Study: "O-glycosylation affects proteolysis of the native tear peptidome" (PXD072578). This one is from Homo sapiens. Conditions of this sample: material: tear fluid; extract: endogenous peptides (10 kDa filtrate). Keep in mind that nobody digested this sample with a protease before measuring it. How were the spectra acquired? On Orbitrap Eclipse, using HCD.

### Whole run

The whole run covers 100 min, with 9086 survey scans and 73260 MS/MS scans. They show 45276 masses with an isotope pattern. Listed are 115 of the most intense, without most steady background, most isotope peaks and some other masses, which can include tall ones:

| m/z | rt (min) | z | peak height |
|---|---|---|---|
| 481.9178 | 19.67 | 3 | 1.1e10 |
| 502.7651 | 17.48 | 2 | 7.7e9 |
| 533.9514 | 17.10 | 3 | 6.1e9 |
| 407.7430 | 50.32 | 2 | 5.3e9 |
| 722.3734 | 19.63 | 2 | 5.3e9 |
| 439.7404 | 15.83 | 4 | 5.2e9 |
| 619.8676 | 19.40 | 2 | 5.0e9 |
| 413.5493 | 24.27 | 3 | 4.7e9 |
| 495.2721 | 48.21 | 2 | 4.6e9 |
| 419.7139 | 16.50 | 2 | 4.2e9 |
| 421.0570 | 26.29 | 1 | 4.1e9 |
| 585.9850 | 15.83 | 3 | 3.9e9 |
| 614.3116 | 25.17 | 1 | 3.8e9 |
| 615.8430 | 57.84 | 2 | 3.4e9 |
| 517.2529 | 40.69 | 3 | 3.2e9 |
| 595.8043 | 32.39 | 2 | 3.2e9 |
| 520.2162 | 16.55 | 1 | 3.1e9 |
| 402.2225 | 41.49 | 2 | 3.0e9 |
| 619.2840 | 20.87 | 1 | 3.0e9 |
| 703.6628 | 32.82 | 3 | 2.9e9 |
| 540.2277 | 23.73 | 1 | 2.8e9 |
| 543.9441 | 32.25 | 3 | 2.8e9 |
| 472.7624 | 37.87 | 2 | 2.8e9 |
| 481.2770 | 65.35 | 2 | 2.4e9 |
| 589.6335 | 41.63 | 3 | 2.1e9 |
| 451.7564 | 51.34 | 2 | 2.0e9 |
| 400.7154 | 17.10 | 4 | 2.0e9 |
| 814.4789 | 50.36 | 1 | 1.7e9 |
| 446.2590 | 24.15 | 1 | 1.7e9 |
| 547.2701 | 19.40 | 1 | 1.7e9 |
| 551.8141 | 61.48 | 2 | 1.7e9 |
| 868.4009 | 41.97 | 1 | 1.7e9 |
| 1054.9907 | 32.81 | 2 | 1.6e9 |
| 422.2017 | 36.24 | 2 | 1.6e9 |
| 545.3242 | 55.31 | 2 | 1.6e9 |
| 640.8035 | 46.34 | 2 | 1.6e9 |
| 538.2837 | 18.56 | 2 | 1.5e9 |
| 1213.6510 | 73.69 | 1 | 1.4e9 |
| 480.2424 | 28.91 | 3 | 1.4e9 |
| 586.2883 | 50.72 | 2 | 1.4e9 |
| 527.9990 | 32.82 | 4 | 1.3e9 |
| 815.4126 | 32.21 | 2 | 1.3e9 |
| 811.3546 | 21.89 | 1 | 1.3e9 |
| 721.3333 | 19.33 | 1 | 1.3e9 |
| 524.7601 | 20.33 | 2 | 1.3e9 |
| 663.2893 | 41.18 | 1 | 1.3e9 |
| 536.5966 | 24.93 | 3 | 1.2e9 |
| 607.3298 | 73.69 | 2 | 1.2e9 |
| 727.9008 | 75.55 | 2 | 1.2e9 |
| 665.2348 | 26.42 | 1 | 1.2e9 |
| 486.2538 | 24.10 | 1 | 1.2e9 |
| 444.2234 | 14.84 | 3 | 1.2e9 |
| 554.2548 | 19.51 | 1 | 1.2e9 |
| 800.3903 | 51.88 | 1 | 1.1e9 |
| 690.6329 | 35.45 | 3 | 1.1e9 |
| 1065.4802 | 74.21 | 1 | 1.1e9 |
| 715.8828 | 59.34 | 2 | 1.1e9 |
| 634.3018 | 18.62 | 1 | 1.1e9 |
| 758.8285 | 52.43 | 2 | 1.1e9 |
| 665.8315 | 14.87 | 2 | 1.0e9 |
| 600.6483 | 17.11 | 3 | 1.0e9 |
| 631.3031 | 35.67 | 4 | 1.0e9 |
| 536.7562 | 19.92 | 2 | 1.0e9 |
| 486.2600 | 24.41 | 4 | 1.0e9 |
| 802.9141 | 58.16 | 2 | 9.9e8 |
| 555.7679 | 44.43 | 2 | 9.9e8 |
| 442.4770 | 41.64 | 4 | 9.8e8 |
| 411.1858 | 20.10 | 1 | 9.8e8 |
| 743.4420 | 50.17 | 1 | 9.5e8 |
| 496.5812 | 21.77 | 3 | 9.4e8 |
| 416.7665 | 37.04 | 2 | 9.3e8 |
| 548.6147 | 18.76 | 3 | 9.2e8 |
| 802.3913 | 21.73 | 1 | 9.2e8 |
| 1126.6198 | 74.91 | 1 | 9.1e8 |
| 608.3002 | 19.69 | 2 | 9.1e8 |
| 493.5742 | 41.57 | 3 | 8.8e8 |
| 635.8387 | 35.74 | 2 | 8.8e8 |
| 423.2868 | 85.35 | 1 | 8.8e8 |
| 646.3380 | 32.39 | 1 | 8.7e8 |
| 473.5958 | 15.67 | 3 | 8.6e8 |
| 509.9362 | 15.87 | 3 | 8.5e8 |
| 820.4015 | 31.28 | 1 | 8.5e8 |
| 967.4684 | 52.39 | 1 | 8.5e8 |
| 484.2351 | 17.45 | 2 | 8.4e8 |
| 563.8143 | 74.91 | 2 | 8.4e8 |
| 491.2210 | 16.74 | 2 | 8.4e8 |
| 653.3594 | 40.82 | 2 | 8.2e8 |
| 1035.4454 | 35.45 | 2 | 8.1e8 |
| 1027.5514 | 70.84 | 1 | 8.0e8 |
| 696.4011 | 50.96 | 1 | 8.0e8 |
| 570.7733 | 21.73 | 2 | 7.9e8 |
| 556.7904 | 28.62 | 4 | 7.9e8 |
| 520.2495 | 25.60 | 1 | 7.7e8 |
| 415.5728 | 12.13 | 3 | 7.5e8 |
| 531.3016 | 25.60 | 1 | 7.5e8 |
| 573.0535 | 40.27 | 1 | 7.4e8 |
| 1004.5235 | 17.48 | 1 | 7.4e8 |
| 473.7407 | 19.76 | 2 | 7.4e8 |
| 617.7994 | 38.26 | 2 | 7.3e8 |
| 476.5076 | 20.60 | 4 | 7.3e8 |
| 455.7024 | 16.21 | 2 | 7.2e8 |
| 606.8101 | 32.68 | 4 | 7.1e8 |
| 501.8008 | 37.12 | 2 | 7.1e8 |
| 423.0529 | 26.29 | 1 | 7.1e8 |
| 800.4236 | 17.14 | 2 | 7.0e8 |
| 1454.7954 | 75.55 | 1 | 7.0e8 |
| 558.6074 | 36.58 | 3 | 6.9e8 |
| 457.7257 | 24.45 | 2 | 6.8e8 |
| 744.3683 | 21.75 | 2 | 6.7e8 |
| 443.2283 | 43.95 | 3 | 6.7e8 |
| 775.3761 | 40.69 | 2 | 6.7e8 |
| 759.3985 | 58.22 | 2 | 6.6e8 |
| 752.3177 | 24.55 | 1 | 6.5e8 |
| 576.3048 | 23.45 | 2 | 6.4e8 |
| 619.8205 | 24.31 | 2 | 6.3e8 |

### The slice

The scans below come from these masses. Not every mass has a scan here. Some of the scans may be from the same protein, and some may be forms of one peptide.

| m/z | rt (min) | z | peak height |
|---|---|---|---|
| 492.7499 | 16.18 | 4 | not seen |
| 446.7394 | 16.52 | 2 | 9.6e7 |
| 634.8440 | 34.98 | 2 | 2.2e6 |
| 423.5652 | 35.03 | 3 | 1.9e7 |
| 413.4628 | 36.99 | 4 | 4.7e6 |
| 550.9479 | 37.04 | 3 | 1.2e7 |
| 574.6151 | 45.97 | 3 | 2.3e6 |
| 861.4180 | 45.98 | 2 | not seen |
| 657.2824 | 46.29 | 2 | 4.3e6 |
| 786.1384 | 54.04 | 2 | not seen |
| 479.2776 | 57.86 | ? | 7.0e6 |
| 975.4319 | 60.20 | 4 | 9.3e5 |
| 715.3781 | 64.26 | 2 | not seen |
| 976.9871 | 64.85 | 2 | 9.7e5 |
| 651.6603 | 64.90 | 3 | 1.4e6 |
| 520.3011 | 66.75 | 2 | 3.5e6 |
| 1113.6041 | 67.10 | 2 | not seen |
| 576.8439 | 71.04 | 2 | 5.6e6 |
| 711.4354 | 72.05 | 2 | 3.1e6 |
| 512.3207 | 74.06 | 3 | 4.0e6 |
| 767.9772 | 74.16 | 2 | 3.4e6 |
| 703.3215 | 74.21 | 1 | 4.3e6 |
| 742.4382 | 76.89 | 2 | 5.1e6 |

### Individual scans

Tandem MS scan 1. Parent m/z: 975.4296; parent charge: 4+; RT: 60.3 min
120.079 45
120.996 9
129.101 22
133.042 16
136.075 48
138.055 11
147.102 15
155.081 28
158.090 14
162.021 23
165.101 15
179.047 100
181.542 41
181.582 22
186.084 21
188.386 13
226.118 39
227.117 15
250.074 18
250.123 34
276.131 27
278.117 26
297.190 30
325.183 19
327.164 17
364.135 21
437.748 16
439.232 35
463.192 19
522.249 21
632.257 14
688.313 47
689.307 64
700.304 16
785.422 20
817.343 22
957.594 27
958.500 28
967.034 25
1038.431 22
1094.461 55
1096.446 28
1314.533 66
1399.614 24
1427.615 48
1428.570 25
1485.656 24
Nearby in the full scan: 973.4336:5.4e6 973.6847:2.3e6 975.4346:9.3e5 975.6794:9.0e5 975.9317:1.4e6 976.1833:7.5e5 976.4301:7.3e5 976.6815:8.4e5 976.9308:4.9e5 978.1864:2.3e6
Top candidate: unidentified

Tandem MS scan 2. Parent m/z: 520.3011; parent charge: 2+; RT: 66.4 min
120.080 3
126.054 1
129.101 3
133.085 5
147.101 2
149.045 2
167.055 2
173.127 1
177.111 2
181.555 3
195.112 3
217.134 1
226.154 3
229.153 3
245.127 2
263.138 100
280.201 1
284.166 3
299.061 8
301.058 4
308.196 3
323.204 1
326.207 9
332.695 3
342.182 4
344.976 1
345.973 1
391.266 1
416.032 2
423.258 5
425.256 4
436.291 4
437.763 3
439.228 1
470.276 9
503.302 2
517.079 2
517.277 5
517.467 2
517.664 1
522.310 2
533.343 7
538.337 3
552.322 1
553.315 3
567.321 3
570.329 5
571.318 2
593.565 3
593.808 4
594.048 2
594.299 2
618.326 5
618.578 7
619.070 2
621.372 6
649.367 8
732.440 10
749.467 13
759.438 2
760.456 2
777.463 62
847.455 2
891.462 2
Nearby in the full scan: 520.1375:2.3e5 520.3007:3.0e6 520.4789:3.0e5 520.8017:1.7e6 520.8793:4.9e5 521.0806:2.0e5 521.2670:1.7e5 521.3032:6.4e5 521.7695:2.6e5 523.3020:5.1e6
Top candidate: KPPFPPIPF
How sure: 99%
Alternative assignments: none
Protein: Opiorphin prepropeptide (OPRPN, Q99935)
Matched peaks: 263.138 (y2); 777.463 (b7); 749.467 (a7); 470.276 (b4); 649.367 (int. PPFPPI); 570.329 (y5); 342.182 (int. PPF); 284.166 (b5++); 308.196 (int. PPI); 567.321 (b5); 226.154 (b2); 332.695 (b6++); 195.112 (int. PP); 437.763 (b8++); 120.080 (immonium F); 245.127 (y2-H2O); 323.204 (b3)

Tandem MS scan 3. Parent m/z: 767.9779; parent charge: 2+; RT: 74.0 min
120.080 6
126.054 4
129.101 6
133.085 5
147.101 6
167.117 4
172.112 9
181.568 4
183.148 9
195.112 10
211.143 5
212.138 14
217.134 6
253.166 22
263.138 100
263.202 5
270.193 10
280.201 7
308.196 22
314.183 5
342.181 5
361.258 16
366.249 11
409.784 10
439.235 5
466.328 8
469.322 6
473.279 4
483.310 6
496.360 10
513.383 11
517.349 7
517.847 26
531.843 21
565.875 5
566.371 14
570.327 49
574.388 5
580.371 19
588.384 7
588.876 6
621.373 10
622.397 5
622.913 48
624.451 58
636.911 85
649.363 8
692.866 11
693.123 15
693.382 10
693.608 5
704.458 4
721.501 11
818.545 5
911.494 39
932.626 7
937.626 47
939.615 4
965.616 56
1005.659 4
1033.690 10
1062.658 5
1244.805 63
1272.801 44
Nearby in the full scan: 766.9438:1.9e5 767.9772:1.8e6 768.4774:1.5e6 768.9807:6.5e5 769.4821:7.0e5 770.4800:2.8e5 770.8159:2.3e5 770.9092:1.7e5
Compared with scan 2, this peptide measures about 495.35 Da heavier. Recurring here: scan 2's y2 and y5. Moved by the same mass, divided by the ion's charge: that scan's b2 to 721.501 (b6 here), b3 to 818.545 (b7 here), b4 to 965.616 (b8 here), b5++ to 531.843 (b9++ here), b6++ to 580.371 (b10++ here).
Top candidate: IRILKPPFPPIPF
How sure: 99%
Alternative assignments: none
Protein: Opiorphin prepropeptide (OPRPN, Q99935)
Matched peaks: 263.138 (y2); 636.911 (b11++); 624.451 (b5); 965.616 (b8); 570.327 (y5); 937.626 (a8); 1272.801 (b11); 911.494 (y8); 308.196 (int. PPI); 253.166 (b2-NH3); 531.843 (b9++); 580.371 (b10++); 361.258 (b6++); 366.249 (b3-NH3); 721.501 (b6); 270.193 (b2); 409.784 (b7++); 195.112 (int. PP); 496.360 (b4); 183.148 (int. PI-CO); 120.080 (immonium F); 483.310 (b8++); 342.181 (int. PPF); 439.235 (int. PPFP); 211.143 (int. PI); 818.545 (b7); 167.117 (int. PP-CO); 473.279 (y4)

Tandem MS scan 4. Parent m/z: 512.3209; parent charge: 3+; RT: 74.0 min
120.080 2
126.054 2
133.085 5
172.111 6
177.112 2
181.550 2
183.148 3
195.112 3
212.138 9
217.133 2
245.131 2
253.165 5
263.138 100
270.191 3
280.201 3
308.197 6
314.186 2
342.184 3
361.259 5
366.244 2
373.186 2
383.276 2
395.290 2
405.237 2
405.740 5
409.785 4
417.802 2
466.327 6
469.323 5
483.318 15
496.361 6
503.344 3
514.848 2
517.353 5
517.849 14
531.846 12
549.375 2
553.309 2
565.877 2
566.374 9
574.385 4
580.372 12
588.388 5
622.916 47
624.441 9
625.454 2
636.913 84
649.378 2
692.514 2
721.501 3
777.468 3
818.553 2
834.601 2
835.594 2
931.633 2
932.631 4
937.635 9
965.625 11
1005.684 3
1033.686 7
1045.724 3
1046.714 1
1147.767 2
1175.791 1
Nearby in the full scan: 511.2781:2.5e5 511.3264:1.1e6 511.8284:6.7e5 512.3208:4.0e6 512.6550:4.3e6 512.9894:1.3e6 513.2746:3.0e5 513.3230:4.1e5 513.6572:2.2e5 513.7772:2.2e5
Same neutral mass as scan 3, at another charge and at about the same time. The peaks in common include that scan's b7, b7++, b8, b8++, b9++, b10++, b11++ and y2.
Top candidate: IRILKPPFPPIPF
How sure: 99%
Alternative assignments: none
Protein: Opiorphin prepropeptide (OPRPN, Q99935)
Matched peaks: 263.138 (y2); 636.913 (b11++); 483.318 (b8++); 580.372 (b10++); 531.846 (b9++); 965.625 (b8); 937.635 (a8); 496.361 (b4); 308.197 (int. PPI); 361.259 (b6++); 253.165 (b2-NH3); 409.785 (b7++); 721.501 (b6); 342.184 (int. PPF); 195.112 (int. PP); 270.191 (b2); 120.080 (immonium F); 366.244 (b3-NH3); 383.276 (b3); 818.553 (b7)

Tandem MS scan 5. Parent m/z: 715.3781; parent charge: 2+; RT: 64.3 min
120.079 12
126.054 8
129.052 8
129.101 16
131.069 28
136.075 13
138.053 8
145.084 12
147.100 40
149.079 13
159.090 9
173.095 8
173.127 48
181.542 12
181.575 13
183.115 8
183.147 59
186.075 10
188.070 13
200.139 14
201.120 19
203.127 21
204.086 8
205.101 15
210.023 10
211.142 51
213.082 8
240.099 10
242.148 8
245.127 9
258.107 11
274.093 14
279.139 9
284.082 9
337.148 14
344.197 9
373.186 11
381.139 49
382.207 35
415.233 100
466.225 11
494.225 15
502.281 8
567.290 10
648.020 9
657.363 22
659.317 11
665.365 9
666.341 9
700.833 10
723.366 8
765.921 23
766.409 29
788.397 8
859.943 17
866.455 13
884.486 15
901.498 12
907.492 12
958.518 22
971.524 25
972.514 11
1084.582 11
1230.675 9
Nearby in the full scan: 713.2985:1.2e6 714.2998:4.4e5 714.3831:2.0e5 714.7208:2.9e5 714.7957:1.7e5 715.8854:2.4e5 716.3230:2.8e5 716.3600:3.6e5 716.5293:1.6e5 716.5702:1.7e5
Top candidate: not identified

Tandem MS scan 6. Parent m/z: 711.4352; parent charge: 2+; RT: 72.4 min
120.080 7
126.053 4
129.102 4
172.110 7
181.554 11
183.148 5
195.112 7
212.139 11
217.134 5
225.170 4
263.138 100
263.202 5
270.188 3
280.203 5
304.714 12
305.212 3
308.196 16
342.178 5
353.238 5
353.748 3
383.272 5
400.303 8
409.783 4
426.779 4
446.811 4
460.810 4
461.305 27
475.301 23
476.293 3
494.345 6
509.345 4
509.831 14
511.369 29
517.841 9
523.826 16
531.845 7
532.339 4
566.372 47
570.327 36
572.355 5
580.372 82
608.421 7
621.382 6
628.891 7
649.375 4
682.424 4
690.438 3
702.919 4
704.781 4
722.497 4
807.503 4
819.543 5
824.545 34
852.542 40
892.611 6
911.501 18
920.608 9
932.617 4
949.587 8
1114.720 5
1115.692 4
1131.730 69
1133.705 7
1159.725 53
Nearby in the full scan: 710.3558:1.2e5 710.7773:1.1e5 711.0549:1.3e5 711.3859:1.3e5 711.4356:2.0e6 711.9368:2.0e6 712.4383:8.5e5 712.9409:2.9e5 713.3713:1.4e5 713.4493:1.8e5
Relative to scan 4, this peptide measures about 113.09 Da lighter. The peaks in common include scan 4's y2. Moved by the same mass, divided by the ion's charge: scan 4's b3 to 270.188 (b2 here), b4 to 383.272 (b3 here), b6 to 608.421 (b5 here), b7++ to 353.238 (b6++ here), b8 to 852.542 (b7 here).
Top candidate: RILKPPFPPIPF
How sure: 99%
Alternative assignments: none
Protein: Opiorphin prepropeptide (OPRPN, Q99935)
Matched peaks: 263.138 (y2); 580.372 (b10++); 1131.730 (a10); 1159.725 (b10); 852.542 (b7); 570.327 (y5); 824.545 (a7); 511.369 (b4); 475.301 (b8++); 911.501 (y8); 523.826 (b9++); 308.196 (int. PPI); 949.587 (b8); 120.080 (immonium F); 608.421 (b5); 195.112 (int. PP); 628.891 (b11++); 494.345 (b4-NH3); 383.272 (b3); 342.178 (int. PPF); 353.238 (b6++); 702.919 (prec-NH3++); 426.779 (b7++); 270.188 (b2)

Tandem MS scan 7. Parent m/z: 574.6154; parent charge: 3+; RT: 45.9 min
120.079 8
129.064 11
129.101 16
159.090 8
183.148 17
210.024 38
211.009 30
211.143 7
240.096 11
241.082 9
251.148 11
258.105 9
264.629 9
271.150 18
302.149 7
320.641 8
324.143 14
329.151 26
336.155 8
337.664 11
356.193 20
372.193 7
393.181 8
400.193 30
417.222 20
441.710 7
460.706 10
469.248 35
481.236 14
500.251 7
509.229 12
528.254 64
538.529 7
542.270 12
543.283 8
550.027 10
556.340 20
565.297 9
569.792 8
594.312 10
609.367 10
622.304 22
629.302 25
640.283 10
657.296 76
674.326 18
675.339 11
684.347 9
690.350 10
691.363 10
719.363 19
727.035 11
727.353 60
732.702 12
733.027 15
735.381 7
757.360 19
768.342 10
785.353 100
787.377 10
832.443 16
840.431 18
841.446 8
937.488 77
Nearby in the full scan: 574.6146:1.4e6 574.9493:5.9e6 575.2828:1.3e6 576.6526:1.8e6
Top candidate: RNEQEQPLGQWHLS
How sure: 99%
Alternative assignments: none
Protein: Sulfhydryl oxidase 1 (QSOX1, O00391)
Matched peaks: 785.353 (b6); 937.488 (y8); 657.296 (b5); 528.254 (b4); 727.353 (y6); 469.248 (y8++); 400.193 (b3); 329.151 (b5++); 629.302 (a5); 356.193 (y3); 757.360 (a6); 719.363 (int. PLGQWH); 840.431 (y7); 271.150 (b2); 183.148 (int. PL-CO); 324.143 (int. WH); 542.270 (y4); 509.229 (int. GQWH); 251.148 (int. HL); 264.629 (b4++); 393.181 (b6++); 320.641 (b5-NH3++); 159.090 (immonium W); 211.143 (int. PL); 372.193 (a3); 441.710 (b7++)

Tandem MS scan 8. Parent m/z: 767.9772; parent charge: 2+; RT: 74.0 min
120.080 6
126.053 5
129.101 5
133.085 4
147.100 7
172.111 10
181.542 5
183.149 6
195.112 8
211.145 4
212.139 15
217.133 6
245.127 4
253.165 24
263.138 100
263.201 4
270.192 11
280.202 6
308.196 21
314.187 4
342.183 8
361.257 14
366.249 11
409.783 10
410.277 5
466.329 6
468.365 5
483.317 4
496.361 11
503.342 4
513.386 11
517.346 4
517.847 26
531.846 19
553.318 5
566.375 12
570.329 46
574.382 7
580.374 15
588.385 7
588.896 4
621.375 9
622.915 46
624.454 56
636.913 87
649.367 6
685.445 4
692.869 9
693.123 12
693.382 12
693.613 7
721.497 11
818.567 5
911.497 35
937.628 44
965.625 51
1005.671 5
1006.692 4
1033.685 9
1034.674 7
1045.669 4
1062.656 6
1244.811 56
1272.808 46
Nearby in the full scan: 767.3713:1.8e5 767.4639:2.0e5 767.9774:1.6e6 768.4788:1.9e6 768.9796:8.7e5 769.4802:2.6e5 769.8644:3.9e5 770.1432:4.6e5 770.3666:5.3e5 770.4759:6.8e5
Same neutral mass as scan 4, in a different charge state and at about the same time. Recurring here: that scan's b7, b7++, b8, b8++, b9++, b10++, b11++ and y2.
Top candidate: IRILKPPFPPIPF
How sure: 99%
Alternative assignments: none
Protein: Opiorphin prepropeptide (OPRPN, Q99935)
Matched peaks: 263.138 (y2); 636.913 (b11++); 624.454 (b5); 965.625 (b8); 570.329 (y5); 1272.808 (b11); 937.628 (a8); 911.497 (y8); 253.165 (b2-NH3); 308.196 (int. PPI); 531.846 (b9++); 580.374 (b10++); 361.257 (b6++); 496.361 (b4); 366.249 (b3-NH3); 721.497 (b6); 270.192 (b2); 409.783 (b7++); 342.183 (int. PPF); 195.112 (int. PP); 120.080 (immonium F); 183.149 (int. PI-CO); 649.367 (int. PPFPPI); 468.365 (a4); 818.567 (b7); 211.145 (int. PI); 483.317 (b8++); 685.445 (b12++); 1045.669 (b9-NH3); 245.127 (y2-H2O)

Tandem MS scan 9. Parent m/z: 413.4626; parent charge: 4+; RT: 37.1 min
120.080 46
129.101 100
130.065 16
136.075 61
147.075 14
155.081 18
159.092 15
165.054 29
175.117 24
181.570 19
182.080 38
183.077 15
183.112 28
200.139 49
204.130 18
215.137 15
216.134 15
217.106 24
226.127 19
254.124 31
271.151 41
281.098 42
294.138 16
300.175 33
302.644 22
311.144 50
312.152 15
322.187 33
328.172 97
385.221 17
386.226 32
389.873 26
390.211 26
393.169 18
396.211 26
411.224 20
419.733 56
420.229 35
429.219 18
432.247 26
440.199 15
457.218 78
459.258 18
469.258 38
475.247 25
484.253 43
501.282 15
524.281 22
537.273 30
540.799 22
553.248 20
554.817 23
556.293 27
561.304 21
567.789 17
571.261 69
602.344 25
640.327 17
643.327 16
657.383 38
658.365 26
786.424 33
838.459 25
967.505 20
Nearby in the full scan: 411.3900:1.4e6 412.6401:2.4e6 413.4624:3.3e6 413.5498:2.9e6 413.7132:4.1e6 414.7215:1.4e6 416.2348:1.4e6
Top candidate: RNGENLEVRWSKY
How sure: 99%
Alternative assignments: none
Protein: Transcobalamin-1 (TCN1, P20061)
Matched peaks: 328.172 (b3); 457.218 (b4); 571.261 (b5); 136.075 (immonium Y); 419.733 (y6++); 311.144 (b3-NH3); 484.253 (y7++); 271.151 (b2); 182.080 (y1); 300.175 (a3); 254.124 (b2-NH3); 838.459 (y6); 475.247 (y7-H2O++); 540.799 (y8++); 411.224 (y6-NH3++); 967.505 (y7); 553.248 (b5-H2O); 429.219 (a4); 385.221 (int. EVR); 159.092 (immonium W)

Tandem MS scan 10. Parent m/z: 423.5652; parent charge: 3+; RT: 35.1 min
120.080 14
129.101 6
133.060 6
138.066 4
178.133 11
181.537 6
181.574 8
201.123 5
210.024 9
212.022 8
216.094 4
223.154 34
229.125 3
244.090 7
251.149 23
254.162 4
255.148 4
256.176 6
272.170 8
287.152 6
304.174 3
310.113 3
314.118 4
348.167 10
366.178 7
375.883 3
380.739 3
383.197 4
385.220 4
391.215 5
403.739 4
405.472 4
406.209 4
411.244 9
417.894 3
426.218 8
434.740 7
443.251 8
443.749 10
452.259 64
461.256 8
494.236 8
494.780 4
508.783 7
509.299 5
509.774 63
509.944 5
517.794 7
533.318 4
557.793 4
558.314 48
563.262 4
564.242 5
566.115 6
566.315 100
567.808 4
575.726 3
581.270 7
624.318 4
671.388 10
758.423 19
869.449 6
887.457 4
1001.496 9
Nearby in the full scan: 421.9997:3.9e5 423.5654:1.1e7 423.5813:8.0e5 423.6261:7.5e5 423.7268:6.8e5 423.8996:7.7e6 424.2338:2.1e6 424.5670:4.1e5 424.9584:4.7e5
Top candidate: HLIGHSLGAHVAG
How sure: 90%
Alternative assignments: HLDQSIFRRP (5%)
Protein: Inactive pancreatic lipase-related protein 1 (PNLIPRP1, P54315)
Matched peaks, assuming the first: 566.315 (y12++); 509.774 (y11++); 558.314 (b5); 223.154 (a2); 251.149 (b2); 758.423 (b7); 443.749 (b9++); 434.740 (b9-H2O++); 201.123 (int. SL); 417.894 (prec-NH3+++)

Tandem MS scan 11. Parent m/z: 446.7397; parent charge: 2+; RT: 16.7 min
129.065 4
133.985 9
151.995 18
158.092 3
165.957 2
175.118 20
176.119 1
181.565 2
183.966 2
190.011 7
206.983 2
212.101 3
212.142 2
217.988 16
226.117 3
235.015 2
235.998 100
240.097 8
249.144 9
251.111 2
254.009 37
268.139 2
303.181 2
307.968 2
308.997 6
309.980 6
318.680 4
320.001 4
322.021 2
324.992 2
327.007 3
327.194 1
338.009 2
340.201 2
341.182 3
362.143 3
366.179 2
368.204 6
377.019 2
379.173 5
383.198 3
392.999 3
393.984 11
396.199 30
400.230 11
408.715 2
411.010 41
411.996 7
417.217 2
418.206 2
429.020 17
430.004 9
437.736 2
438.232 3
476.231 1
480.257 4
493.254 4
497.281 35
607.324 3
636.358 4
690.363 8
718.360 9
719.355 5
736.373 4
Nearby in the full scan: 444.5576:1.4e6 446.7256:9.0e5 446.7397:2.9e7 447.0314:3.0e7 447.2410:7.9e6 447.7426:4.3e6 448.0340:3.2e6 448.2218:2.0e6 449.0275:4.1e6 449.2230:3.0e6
Top candidate: (pyro)-QGARPQPR
How sure: 80%
Alternative assignments: none
Protein: Protein FAM171A1 (FAM171A1, Q5VUB5), if the peptide is right
Matched peaks: 497.281 (y4); 396.199 (b4); 175.118 (y1); 400.230 (y3); 718.360 (b7); 249.144 (y4++); 240.097 (b3); 690.363 (a7); 368.204 (a4); 379.173 (b4-NH3); 480.257 (y4-NH3); 636.358 (y5-NH3); 493.254 (b5); 318.680 (y5-NH3++); 158.092 (y1-NH3); 212.101 (a3); 383.198 (y3-NH3); 437.736 (prec-H2O++); 176.119 (y1 13C); 327.194 (y5++)

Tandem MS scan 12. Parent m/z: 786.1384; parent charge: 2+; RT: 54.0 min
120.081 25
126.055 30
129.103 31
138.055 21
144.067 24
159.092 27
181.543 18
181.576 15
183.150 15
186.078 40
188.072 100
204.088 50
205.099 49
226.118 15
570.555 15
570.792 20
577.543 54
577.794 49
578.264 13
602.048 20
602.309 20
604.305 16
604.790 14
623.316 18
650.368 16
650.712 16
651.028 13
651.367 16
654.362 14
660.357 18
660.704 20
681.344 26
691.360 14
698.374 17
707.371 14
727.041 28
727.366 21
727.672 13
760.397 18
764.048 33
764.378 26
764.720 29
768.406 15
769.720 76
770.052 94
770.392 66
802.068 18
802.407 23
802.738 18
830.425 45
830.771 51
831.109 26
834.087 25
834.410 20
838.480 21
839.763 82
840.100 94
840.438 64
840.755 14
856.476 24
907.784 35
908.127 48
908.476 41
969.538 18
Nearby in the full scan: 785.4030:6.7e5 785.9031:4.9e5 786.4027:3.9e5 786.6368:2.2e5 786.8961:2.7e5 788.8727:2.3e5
Top candidate: not identified

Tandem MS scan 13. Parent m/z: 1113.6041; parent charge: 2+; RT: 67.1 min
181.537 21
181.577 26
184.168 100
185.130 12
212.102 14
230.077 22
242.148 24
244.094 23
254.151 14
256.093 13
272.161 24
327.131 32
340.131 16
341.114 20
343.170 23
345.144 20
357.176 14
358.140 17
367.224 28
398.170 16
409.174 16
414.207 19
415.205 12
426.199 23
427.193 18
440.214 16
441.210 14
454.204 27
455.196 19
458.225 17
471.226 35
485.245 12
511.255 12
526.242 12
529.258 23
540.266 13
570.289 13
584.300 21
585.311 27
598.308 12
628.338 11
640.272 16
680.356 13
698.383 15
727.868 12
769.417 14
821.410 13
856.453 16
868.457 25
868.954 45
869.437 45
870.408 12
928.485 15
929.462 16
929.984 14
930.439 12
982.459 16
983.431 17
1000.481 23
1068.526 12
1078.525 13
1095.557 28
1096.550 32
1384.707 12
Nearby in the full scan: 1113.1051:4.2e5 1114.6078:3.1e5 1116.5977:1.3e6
Top candidate: none found

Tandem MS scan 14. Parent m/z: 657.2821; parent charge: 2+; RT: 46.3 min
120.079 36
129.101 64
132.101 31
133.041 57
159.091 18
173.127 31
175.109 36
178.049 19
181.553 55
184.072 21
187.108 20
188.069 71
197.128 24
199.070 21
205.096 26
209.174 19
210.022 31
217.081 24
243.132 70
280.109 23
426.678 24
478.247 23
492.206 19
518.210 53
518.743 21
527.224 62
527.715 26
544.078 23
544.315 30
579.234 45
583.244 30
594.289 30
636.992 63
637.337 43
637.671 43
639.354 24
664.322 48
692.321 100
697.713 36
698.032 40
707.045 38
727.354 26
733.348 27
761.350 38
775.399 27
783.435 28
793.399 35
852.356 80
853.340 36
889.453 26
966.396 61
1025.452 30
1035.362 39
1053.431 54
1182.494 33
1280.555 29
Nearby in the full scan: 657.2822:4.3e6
Top candidate: C(cam)FRDLC(cam)NSEL
How sure: 95%
Alternative assignments: none
Protein: Secreted Ly-6/uPAR-related protein 1 (SLURP1, P55000)
Matched peaks: 692.321 (b5); 852.356 (b6); 243.132 (y2-H2O); 527.224 (b8++); 966.396 (b7); 133.041 (a1); 1053.431 (b8); 518.210 (b8-H2O++); 664.322 (a5); 579.234 (b4); 120.079 (immonium F); 132.101 (y1); 426.678 (b6++); 280.109 (a2)

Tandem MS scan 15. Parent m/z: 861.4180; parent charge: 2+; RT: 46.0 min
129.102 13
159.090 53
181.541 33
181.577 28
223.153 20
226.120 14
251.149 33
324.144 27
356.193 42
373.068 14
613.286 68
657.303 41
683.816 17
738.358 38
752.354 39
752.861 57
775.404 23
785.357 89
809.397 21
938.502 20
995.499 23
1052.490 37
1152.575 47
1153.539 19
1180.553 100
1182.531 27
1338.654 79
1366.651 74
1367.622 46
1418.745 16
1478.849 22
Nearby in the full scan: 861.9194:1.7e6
Same neutral mass as scan 7, at another charge and at about the same time. Recurring here: that scan's b5, b6 and y3.
Top candidate: RNEQEQPLGQWHLS
How sure: 90%
Alternative assignments: none
Protein: Sulfhydryl oxidase 1 (QSOX1, O00391)
Matched peaks: 1180.553 (b10); 785.357 (b6); 1338.654 (a11); 1366.651 (b11); 752.861 (b12++ 13C); 159.090 (immonium W); 1152.575 (a10); 356.193 (y3); 657.303 (b5); 752.354 (b12++); 251.149 (int. HL); 324.144 (int. WH); 995.499 (b8); 683.816 (b11++); 226.120 (int. QP)

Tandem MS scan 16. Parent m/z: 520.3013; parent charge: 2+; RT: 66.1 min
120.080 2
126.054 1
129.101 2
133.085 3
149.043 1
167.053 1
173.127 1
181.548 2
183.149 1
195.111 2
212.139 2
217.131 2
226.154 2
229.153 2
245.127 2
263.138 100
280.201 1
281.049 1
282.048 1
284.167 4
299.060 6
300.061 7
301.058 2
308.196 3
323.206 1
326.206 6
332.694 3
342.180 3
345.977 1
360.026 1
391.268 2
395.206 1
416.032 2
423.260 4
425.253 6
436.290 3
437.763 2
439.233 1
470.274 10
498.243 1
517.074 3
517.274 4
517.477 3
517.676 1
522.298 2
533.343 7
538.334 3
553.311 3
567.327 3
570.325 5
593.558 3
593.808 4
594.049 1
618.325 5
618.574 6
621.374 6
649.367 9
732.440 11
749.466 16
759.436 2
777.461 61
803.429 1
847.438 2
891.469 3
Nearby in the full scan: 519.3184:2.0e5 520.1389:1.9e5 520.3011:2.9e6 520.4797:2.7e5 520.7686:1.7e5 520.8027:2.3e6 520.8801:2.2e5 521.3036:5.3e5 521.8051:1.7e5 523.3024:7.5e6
The same precursor as scan 2 and at about the same time. Shared peaks include scan 2's b4, b5, b5++, b6++, b7, b8++, y2 and y5.
Top candidate: KPPFPPIPF
How sure: 99%
Alternative assignments: none
Protein: Opiorphin prepropeptide (OPRPN, Q99935)
Matched peaks: 263.138 (y2); 777.461 (b7); 749.466 (a7); 470.274 (b4); 649.367 (int. PPFPPI); 570.325 (y5); 284.167 (b5++); 342.180 (int. PPF); 308.196 (int. PPI); 332.694 (b6++); 567.327 (b5); 120.080 (immonium F); 226.154 (b2); 195.111 (int. PP); 245.127 (y2-H2O); 437.763 (b8++); 439.233 (int. PPFP); 323.206 (b3)

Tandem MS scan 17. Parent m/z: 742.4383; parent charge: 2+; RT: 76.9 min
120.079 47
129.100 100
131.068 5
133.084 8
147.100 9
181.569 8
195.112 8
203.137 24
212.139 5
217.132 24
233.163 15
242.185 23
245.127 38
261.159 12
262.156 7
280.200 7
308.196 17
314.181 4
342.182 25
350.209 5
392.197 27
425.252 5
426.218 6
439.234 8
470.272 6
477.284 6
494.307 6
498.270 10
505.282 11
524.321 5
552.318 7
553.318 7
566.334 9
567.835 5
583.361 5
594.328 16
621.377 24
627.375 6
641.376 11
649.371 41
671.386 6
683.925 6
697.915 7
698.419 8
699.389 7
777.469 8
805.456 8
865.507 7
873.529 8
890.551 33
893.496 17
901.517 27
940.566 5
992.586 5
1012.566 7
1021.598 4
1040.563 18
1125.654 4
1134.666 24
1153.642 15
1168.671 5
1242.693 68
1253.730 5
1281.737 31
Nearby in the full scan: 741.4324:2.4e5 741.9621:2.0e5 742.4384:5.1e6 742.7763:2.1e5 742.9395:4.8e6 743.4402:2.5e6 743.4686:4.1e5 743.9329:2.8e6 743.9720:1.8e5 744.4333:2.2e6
Top candidate: LKPPFPPIPFFLA
How sure: 99%
Alternative assignments: none
Protein: Opiorphin prepropeptide (OPRPN, Q99935)
Matched peaks: 1242.693 (y11); 120.079 (immonium F); 649.371 (int. PPFPPI); 890.551 (b8); 1281.737 (b11); 901.517 (y8); 392.197 (int. PFF); 342.182 (int. PPF); 203.137 (y2); 1134.666 (b10); 242.185 (b2); 308.196 (int. PPI); 594.328 (y5); 641.376 (b11++); 505.282 (int. IPFF); 566.334 (b5-NH3); 439.234 (int. PPFP); 777.469 (b7); 698.419 (b12++ 13C); 873.529 (b8-NH3); 552.318 (int. PFPPI); 699.389 (int. PPIPFF); 697.915 (b12++); 494.307 (b9++); 583.361 (b5); 350.209 (y3); 567.835 (b10++)

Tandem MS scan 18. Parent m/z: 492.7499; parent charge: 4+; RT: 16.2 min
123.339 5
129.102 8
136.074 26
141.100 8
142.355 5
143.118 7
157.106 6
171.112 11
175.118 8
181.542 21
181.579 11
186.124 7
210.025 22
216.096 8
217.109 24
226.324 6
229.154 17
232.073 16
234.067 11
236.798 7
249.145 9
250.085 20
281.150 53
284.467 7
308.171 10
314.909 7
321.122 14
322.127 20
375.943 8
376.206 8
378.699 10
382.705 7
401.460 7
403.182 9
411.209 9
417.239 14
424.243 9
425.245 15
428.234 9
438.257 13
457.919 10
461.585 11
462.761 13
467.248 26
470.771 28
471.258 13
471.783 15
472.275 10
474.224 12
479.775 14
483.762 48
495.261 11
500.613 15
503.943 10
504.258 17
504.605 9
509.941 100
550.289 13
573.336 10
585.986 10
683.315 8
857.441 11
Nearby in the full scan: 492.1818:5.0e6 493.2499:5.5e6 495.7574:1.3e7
Top candidate: no confident match

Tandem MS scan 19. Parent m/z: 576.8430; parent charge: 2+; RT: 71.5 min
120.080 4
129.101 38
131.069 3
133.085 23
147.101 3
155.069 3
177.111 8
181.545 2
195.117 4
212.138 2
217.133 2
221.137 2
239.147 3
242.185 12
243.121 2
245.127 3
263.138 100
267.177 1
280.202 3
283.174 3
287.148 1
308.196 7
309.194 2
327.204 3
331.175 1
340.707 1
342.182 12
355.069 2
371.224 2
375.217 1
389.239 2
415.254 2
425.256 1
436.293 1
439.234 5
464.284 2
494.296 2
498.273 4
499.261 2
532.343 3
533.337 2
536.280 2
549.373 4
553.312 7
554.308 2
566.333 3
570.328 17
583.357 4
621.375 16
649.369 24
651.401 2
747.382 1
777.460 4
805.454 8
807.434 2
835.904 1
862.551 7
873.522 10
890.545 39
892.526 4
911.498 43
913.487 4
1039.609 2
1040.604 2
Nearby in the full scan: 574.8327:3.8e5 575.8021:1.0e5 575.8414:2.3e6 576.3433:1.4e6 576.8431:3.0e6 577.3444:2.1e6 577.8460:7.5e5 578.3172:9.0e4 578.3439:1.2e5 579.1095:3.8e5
Against scan 16, the neutral mass is about 113.08 Da heavier. Recurring here: scan 16's y2 and y5. Shifted by that mass, divided by the ion's charge: scan 16's b3 to 436.293 (b4 here), b4 to 583.357 (b5 here), b5++ to 340.707 (b6++ here), b6++ to 389.239 (b7++ here), b7 to 890.545 (b8 here).
Top candidate: LKPPFPPIPF
How sure: 99%
Alternative assignments: none
Protein: Opiorphin prepropeptide (OPRPN, Q99935)
Matched peaks: 263.138 (y2); 911.498 (y8); 890.545 (b8); 649.369 (int. PPFPPI); 570.328 (y5); 242.185 (b2); 342.182 (int. PPF); 873.522 (b8-NH3); 308.196 (int. PPI); 862.551 (a8); 439.234 (int. PPFP); 583.357 (b5); 777.460 (b7); 120.080 (immonium F); 283.174 (b5-H2O++); 566.333 (b5-NH3); 245.127 (y2-H2O); 389.239 (b7++); 536.280 (int. PPFPP); 494.296 (b9++); 1040.604 (y9 13C); 1039.609 (y9); 436.293 (b4); 340.707 (b6++)

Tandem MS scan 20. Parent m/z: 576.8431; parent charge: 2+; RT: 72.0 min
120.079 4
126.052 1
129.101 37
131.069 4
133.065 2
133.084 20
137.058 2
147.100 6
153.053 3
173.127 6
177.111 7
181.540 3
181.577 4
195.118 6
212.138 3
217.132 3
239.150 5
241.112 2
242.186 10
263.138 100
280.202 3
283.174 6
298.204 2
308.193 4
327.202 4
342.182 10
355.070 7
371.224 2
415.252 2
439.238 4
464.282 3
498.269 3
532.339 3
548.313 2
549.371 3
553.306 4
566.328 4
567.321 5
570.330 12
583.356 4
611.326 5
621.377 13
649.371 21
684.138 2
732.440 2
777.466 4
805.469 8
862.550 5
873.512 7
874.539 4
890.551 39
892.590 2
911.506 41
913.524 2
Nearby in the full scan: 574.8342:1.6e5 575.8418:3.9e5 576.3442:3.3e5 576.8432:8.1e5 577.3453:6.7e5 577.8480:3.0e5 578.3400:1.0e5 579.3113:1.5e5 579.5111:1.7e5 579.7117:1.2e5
Same precursor as scan 19. Recurring here: scan 19's b2, b5, b7, b8, y2, y5 and y8.
Top candidate: LKPPFPPIPF
How sure: 90%
Alternative assignments: none
Protein: Opiorphin prepropeptide (OPRPN, Q99935)
Matched peaks: 263.138 (y2); 911.506 (y8); 890.551 (b8); 649.371 (int. PPFPPI); 570.330 (y5); 242.186 (b2); 342.182 (int. PPF); 862.550 (a8); 439.238 (int. PPFP); 120.079 (immonium F); 777.466 (b7); 566.328 (b5-NH3); 583.356 (b5)

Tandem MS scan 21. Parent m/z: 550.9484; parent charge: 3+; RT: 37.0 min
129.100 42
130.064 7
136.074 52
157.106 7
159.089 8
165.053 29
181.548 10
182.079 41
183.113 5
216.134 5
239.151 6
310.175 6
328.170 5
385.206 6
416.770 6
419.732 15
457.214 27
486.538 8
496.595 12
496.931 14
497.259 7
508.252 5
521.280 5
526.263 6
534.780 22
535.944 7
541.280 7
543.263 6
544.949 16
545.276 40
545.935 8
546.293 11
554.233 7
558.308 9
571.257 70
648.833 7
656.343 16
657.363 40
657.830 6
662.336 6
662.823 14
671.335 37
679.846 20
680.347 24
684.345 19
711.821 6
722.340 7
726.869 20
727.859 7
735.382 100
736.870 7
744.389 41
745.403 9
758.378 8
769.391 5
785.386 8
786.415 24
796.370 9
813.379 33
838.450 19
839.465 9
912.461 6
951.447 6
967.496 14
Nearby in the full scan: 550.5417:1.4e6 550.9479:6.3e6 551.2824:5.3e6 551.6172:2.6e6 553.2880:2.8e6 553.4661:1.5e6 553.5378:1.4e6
The same neutral mass as scan 9, in a different charge state and at about the same time. Shared peaks include that scan's b3, b4, b5, y1, y6, y6++ and y7.
Top candidate: RNGENLEVRWSKY
How sure: 99%
Alternative assignments: none
Protein: Transcobalamin-1 (TCN1, P20061)
Matched peaks: 735.382 (b12++); 571.257 (b5); 136.074 (immonium Y); 182.079 (y1); 545.276 (prec-NH3+++); 671.335 (b11++); 813.379 (b7); 457.214 (b4); 534.780 (b9++); 726.869 (b12-NH3++); 838.450 (y6); 684.345 (b6); 656.343 (a6); 544.949 (prec-H2O+++); 419.732 (y6++); 662.823 (b11-NH3++); 967.496 (y7); 785.386 (a7); 159.089 (immonium W); 554.233 (b5-NH3); 526.263 (b9-NH3++); 310.175 (y2); 912.461 (b8); 543.263 (a5); 662.336 (y10++); 216.134 (int. SK); 328.170 (b3)

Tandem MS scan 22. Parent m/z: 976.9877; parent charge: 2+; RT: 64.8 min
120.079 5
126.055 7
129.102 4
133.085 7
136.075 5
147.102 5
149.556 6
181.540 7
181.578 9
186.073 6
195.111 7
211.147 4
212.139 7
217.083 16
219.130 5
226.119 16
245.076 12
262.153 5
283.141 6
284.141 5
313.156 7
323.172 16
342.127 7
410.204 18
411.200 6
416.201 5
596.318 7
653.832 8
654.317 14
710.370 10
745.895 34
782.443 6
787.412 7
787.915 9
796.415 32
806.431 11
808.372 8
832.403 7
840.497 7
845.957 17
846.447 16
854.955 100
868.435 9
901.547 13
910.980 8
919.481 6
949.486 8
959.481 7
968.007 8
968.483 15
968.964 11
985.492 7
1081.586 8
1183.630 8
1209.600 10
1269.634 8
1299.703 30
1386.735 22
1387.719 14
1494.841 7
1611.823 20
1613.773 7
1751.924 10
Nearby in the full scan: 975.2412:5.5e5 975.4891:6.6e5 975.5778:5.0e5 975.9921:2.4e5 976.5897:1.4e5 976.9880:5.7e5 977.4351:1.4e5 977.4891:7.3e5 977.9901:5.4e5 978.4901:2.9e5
Top candidate: DEPPQSPWDRVKDLATV
How sure: 98%
Alternative assignments: none
Protein: Apolipoprotein A-I (APOA1, P02647)
Matched peaks: 854.955 (y15++); 1299.703 (y11); 1386.735 (y12); 1611.823 (y14); 410.204 (int. PPQS); 845.957 (y15-H2O++); 323.172 (int. PPQ); 217.083 (a2); 226.119 (int. PQ); 846.447 (y15-NH3++); 968.483 (prec-NH3++); 654.317 (b11++); 901.547 (y8); 245.076 (b2); 806.431 (y14++); 910.980 (y16-NH3++); 195.111 (int. PP); 342.127 (b3); 832.403 (b14++); 919.481 (y16++); 219.130 (y2); 284.141 (int. PW)

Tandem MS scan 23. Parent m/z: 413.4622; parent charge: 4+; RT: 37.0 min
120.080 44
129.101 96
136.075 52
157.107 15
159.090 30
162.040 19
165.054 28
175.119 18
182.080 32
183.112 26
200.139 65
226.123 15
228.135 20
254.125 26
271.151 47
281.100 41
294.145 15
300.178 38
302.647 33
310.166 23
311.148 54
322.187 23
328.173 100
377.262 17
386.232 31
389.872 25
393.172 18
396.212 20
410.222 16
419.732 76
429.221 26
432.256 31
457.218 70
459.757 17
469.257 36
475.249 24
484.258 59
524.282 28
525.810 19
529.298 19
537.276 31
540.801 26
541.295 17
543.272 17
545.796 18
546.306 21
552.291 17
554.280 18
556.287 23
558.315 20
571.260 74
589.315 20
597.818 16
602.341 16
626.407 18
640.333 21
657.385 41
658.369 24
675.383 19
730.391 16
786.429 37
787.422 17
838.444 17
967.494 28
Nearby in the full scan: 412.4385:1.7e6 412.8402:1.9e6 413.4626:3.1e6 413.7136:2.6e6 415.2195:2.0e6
The same precursor as scan 9 and at about the same time. Recurring here: scan 9's b4, b5, y1, y6, y6++, y7, y7++ and y8++.
Top candidate: RNGENLEVRWSKY
How sure: 99%
Alternative assignments: none
Protein: Transcobalamin-1 (TCN1, P20061)
Matched peaks: 328.173 (b3); 419.732 (y6++); 571.260 (b5); 457.218 (b4); 200.139 (int. NL-CO); 484.258 (y7++); 311.148 (b3-NH3); 136.075 (immonium Y); 271.151 (b2); 300.178 (a3); 182.080 (y1); 159.090 (immonium W); 967.494 (y7); 540.801 (y8++); 254.125 (b2-NH3); 429.221 (a4); 475.249 (y7-H2O++); 310.166 (b3-H2O); 589.315 (y9-NH3++); 558.315 (int. RWSK); 228.135 (int. NL); 838.444 (y6); 597.818 (y9++)

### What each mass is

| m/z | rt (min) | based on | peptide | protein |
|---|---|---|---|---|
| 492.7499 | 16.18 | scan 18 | unlabelled | - |
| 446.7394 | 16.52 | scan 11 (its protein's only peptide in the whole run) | (pyro)-QGARPQPR (uncertain) | FAM171A1, if the peptide is right (rests on one peptide) |
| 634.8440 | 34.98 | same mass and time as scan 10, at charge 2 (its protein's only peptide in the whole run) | HLIGHSLGAHVAG | PNLIPRP1 (rests on one peptide) |
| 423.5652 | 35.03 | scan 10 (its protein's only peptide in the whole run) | HLIGHSLGAHVAG | PNLIPRP1 (rests on one peptide) |
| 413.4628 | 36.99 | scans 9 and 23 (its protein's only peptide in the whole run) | RNGENLEVRWSKY | TCN1 (rests on one peptide) |
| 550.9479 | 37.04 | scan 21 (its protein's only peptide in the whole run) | RNGENLEVRWSKY | TCN1 (rests on one peptide) |
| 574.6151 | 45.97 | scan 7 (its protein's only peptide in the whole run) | RNEQEQPLGQWHLS | QSOX1 (rests on one peptide) |
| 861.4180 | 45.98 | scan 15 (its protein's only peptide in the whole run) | RNEQEQPLGQWHLS | QSOX1 (rests on one peptide) |
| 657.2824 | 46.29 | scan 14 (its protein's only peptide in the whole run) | C(cam)FRDLC(cam)NSEL | SLURP1 (rests on one peptide) |
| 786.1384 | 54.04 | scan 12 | unlabelled | - |
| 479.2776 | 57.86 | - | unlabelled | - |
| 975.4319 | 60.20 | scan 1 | unlabelled | - |
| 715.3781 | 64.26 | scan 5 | unlabelled | - |
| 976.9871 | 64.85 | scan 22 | DEPPQSPWDRVKDLATV | APOA1 |
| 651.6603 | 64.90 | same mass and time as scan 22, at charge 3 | DEPPQSPWDRVKDLATV | APOA1 |
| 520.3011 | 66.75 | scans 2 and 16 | KPPFPPIPF | OPRPN |
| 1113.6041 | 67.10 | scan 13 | unlabelled | - |
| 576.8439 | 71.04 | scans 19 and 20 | LKPPFPPIPF | OPRPN |
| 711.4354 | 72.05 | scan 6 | RILKPPFPPIPF | OPRPN |
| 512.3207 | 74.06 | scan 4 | IRILKPPFPPIPF | OPRPN |
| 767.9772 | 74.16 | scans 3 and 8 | IRILKPPFPPIPF | OPRPN |
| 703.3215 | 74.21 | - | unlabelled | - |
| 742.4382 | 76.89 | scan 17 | LKPPFPPIPFFLA | OPRPN |

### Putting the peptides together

- Scans 2, 3, 4, 6, 8, 16, 17, 19 and 20: 5 peptides of Opiorphin prepropeptide (OPRPN, Q99935). These scans cover residues 117-132 of its 248 residues.